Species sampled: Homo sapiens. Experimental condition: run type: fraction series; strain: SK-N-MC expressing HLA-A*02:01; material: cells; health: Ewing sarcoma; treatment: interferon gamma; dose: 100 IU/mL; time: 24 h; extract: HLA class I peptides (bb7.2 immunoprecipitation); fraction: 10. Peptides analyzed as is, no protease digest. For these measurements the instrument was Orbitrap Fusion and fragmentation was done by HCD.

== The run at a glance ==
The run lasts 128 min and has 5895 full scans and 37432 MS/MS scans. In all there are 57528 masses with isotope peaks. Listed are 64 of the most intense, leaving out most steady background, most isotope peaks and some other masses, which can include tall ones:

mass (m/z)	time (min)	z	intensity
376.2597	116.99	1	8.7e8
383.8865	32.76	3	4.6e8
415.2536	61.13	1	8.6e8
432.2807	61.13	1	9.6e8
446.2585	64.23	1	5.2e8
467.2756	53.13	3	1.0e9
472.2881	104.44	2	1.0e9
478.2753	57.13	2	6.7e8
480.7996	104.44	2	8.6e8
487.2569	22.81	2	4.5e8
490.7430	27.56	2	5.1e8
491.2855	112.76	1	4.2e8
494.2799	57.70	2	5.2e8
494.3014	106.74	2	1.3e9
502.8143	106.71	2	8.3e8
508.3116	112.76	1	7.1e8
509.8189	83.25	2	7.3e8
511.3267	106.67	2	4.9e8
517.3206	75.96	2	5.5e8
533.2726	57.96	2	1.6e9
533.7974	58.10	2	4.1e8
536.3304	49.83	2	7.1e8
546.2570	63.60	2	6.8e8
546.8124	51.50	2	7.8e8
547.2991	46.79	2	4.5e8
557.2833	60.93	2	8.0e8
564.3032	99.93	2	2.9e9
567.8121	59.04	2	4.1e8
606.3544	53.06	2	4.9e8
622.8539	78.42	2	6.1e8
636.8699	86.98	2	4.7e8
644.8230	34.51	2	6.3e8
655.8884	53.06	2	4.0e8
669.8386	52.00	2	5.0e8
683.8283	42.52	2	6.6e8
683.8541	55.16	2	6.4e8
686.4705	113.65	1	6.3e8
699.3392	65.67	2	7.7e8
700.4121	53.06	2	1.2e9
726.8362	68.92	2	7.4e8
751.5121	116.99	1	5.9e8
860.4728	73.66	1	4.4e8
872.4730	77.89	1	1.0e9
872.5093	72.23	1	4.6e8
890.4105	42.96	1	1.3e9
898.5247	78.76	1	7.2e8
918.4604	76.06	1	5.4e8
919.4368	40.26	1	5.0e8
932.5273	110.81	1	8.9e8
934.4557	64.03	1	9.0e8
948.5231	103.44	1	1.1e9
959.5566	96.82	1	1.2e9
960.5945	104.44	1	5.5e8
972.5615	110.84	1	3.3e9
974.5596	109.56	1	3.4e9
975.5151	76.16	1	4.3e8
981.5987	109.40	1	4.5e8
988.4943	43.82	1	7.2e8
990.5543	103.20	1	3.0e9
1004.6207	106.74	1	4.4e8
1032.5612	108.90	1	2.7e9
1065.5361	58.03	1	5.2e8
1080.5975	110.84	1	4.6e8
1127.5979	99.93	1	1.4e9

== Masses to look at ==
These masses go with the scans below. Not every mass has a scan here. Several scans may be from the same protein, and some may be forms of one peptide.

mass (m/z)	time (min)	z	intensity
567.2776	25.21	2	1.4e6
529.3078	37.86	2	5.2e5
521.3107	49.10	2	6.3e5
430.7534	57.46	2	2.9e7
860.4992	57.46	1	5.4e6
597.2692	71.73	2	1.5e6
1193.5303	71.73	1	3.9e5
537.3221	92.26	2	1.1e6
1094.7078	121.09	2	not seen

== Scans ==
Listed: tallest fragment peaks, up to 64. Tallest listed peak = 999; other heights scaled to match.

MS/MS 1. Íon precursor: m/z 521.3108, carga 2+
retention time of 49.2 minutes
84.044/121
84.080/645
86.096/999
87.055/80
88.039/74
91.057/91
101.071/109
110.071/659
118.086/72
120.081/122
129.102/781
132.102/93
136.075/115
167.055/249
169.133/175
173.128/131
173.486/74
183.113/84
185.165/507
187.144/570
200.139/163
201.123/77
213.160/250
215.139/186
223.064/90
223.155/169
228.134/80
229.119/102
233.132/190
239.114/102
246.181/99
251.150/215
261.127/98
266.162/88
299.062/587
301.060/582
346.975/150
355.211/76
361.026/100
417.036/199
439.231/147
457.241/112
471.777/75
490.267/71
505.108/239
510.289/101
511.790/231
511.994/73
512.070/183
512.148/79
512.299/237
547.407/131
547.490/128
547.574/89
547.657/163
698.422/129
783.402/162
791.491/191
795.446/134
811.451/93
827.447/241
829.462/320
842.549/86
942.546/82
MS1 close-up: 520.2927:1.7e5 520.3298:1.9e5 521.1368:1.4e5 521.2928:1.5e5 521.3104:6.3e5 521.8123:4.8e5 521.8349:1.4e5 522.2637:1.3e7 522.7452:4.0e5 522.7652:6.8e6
Sequence: VLMKIHTSL [very high]
Fragment matches:
132.102	y1
457.241	y4
698.422	y6
829.462	y7
942.546	y8
471.777	y8^2
213.160	b2
201.123	y2-H2O
439.231	y4-H2O
811.451	y7-H2O
185.165	a2
510.289	int MKIH
84.080	immonium K-NH3
86.096	immonium L/I
110.071	immonium H

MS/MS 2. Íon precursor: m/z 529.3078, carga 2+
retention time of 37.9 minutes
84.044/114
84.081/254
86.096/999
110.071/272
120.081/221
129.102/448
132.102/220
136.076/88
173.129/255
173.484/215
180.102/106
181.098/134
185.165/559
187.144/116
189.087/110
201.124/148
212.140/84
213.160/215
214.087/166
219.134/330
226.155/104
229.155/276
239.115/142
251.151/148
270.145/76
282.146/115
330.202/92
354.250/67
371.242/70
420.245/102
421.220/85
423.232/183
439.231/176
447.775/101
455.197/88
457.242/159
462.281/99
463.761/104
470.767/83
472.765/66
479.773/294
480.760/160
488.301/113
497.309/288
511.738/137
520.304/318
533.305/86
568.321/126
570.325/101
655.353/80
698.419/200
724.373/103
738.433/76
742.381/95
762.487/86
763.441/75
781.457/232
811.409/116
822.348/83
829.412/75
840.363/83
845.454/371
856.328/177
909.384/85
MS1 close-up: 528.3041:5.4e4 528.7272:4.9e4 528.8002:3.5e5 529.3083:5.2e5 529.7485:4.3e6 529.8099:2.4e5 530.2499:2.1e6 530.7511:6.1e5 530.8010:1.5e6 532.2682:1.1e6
Relative to scan 1, the neutral mass is about 15.99 Da heavier. Recurring here: that scan's b2, y1, y4 and y6. Moved by the same mass, divided by the ion's charge: scan 1's y7 to 845.454, y8^2 to 479.773.
Sequence: VLM(+15.99)KIHTSL [very high]
Fragment matches:
132.102	y1
219.134	y2
457.242	y4
570.325	y5
698.419	y6
845.454	y7
423.232	y7^2
479.773	y8^2
213.160	b2
738.433	b6
420.245	b7^2
463.761	b8^2
201.124	y2-H2O
439.231	y4-H2O
781.457	y7-CH4SO
447.775	y8-CH4SO^2
470.767	y8-H2O^2
185.165	a2
497.309	precursor-CH4SO^2
520.304	precursor-H2O^2
189.087	int TS
239.115	int HT
251.151	int IH
84.081	immonium K-NH3
86.096	immonium L/I
110.071	immonium H

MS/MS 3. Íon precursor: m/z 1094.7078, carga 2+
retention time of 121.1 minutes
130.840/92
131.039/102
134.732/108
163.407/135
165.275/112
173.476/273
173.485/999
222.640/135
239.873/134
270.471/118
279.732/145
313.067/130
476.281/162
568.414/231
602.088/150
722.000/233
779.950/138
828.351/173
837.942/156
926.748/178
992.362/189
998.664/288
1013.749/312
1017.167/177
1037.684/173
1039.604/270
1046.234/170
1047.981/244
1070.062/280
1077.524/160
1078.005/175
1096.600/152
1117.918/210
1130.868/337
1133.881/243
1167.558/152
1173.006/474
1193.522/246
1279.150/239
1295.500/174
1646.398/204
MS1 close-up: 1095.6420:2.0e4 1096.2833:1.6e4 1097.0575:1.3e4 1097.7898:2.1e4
Sequence: none found

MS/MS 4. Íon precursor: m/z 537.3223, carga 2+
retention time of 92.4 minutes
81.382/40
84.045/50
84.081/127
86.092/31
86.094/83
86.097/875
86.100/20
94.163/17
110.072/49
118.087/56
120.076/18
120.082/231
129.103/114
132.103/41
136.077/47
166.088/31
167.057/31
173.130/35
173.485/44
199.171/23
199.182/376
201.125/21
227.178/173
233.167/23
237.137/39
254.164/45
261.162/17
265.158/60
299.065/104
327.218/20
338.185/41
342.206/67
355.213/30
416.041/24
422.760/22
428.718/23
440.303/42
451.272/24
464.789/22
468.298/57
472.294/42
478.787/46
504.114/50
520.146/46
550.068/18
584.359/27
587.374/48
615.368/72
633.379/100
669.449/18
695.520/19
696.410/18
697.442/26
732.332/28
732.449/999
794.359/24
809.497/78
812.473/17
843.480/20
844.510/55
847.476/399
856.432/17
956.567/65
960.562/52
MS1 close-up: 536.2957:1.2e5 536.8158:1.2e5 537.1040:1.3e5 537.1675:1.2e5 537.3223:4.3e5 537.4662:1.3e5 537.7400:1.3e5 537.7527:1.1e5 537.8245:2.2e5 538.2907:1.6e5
Sequence: IIDPRTLFV [very high]
Fragment matches:
118.087	y1
265.158	y2
732.449	y6
847.476	y7
960.562	y8
227.178	b2
342.206	b3
696.410	b6
809.497	b7
956.567	b8
478.787	b8^2
199.182	a2
233.167	int LF-CO
254.164	int PR
261.162	int LF
355.213	int PRT
468.298	int PRTL
615.368	int PRTLF
86.097	immonium L/I
120.082	immonium F

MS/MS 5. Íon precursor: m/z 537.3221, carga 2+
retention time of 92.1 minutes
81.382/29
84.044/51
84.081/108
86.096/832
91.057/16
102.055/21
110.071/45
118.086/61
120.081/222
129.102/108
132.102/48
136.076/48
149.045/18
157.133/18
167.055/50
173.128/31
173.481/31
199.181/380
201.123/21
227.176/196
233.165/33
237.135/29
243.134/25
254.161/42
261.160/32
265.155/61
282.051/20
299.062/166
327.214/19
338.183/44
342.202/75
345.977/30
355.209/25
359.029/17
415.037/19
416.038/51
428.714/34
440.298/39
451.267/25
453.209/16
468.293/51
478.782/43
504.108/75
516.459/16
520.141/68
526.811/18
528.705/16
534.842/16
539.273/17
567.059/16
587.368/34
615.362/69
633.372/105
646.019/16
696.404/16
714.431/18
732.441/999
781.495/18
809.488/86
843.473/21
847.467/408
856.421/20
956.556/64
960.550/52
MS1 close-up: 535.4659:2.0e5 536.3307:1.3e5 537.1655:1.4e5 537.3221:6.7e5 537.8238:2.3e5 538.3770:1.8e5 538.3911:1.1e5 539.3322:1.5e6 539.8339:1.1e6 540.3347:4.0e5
The same precursor as scan 4 and at about the same time. Shared peaks include scan 4's b7, b8, b8^2, y1, y2, y6, y7 and y8.
Sequence: IIDPRTLFV [very high]
Fragment matches:
118.086	y1
265.155	y2
732.441	y6
847.467	y7
960.550	y8
227.176	b2
342.202	b3
696.404	b6
809.488	b7
956.556	b8
478.782	b8^2
714.431	y6-H2O
199.181	a2
781.495	a7
233.165	int LF-CO
254.161	int PR
261.160	int LF
355.209	int PRT
468.293	int PRTL
615.362	int PRTLF
86.096	immonium L/I
120.081	immonium F

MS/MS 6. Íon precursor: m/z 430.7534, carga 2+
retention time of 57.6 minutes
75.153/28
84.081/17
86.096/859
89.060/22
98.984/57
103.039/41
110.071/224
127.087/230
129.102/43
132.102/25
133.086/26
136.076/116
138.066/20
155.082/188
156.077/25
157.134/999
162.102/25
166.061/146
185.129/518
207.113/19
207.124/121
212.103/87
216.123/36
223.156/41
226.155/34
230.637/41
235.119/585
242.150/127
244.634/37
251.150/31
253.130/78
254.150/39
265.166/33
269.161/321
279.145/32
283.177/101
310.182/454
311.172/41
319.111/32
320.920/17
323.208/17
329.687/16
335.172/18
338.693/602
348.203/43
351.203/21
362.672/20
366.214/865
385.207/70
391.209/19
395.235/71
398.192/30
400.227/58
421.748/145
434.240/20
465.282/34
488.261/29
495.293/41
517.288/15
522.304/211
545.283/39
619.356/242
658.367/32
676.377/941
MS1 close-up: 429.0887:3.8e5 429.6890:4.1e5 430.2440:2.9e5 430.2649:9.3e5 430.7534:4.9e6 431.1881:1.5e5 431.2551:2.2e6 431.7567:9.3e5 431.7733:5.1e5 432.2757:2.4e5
Sequence: ALGPGVPHI [very high]
Fragment matches:
132.102	y1
269.161	y2
366.214	y3
465.282	y4
522.304	y5
619.356	y6
310.182	y6^2
676.377	y7
338.693	y7^2
395.235	y8^2
185.129	b2
242.150	b3
495.293	b6
251.150	y2-H2O
348.203	y3-H2O
157.134	a2
421.748	precursor-H2O^2
127.087	int GP-CO
155.082	int GP
207.124	int PH-CO
212.103	int GPG
235.119	int PH
254.150	int PGV
311.172	int GPGV
351.203	int PGVP
391.209	int GVPH
488.261	int PGVPH
86.096	immonium L/I
110.071	immonium H

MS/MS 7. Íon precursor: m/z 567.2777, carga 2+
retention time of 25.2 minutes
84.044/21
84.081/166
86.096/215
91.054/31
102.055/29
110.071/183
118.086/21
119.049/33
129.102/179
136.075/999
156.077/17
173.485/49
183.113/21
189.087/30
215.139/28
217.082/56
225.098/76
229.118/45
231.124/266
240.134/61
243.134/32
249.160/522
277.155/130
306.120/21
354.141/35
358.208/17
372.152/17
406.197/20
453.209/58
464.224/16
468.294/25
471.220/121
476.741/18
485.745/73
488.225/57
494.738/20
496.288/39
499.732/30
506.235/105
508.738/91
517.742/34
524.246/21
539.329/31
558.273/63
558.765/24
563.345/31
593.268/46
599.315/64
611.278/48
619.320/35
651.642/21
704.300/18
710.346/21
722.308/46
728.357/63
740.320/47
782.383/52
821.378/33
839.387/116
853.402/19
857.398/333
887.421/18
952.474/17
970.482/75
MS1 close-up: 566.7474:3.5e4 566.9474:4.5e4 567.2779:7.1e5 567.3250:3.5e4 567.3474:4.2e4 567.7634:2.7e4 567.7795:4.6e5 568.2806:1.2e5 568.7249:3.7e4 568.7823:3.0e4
Sequence: YLEEKHSEV [very high]
Fragment matches:
118.086	y1
471.220	y4
599.315	y5
728.357	y6
857.398	y7
970.482	y8
485.745	y8^2
277.155	b2
406.197	b3
887.421	b7
508.738	b8^2
229.118	y2-H2O
453.209	y4-H2O
710.346	y6-H2O
839.387	y7-H2O
952.474	y8-H2O
476.741	y8-H2O^2
782.383	b6-H2O
499.732	b8-H2O^2
249.160	a2
558.273	precursor-H2O^2
558.765	precursor-NH3^2
189.087	int SE-CO
215.139	int LE-CO
217.082	int SE
225.098	int HS
243.134	int LE
354.141	int HSE
524.246	int EEKH
84.044	immonium E-H2O
84.081	immonium K-NH3
86.096	immonium L/I
102.055	immonium E
110.071	immonium H
136.075	immonium Y

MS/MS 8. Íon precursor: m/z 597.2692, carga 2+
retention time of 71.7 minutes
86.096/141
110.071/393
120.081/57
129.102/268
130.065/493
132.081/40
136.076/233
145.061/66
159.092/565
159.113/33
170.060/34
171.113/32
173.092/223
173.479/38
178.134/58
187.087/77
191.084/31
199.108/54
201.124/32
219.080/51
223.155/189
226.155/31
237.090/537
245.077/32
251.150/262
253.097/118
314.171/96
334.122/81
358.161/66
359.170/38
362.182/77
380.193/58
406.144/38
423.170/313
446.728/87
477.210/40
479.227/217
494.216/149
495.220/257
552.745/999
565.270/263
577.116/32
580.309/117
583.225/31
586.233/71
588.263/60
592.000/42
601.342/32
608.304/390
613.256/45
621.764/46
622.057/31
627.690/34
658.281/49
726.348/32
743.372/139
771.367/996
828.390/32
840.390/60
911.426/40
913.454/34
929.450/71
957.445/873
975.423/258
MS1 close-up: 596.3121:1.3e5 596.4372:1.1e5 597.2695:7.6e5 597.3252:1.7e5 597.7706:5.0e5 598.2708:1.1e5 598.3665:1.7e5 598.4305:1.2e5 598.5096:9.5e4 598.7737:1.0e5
Sequence: HLEDLYWM(+15.99)A [very high]
Fragment matches:
237.090	y2
423.170	y3
586.233	y4
251.150	b2
380.193	b3
495.220	b4
608.304	b5
771.367	b6
957.445	b7
479.227	b7^2
552.745	b8^2
173.092	y2-CH4SO
219.080	y2-H2O
359.170	y3-CH4SO
362.182	b3-H2O
477.210	b4-H2O
223.155	a2
580.309	a5
743.372	a6
929.450	a7
565.270	precursor-CH4SO^2
588.263	precursor-H2O^2
245.077	int ED
334.122	int WM(+15.99)
358.161	int LED
86.096	immonium L/I
110.071	immonium H
136.076	immonium Y
159.092	immonium W

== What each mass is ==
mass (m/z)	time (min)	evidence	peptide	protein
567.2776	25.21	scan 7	YLEEKHSEV	PIGG
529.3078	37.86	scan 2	VLM(+15.99)KIHTSL	PIGG
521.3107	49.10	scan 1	VLMKIHTSL	PIGG
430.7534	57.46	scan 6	ALGPGVPHI	POLR1E
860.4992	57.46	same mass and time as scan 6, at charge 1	ALGPGVPHI	POLR1E
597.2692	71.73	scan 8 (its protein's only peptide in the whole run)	HLEDLYWM(+15.99)A	MAFB (rests on one peptide)
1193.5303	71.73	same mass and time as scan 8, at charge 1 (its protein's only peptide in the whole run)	HLEDLYWM(+15.99)A	MAFB (rests on one peptide)
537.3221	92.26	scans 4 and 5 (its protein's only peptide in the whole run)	IIDPRTLFV	SFXN5 (rests on one peptide)
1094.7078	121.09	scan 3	no label	-

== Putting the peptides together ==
- Scans 1, 2 and 7: 2 peptides of GPI ethanolamine phosphate transferase 2, catalytic subunit (PIGG, Q5H8A4). These scans cover residues 242-250 and 392-400 of its 983 residues.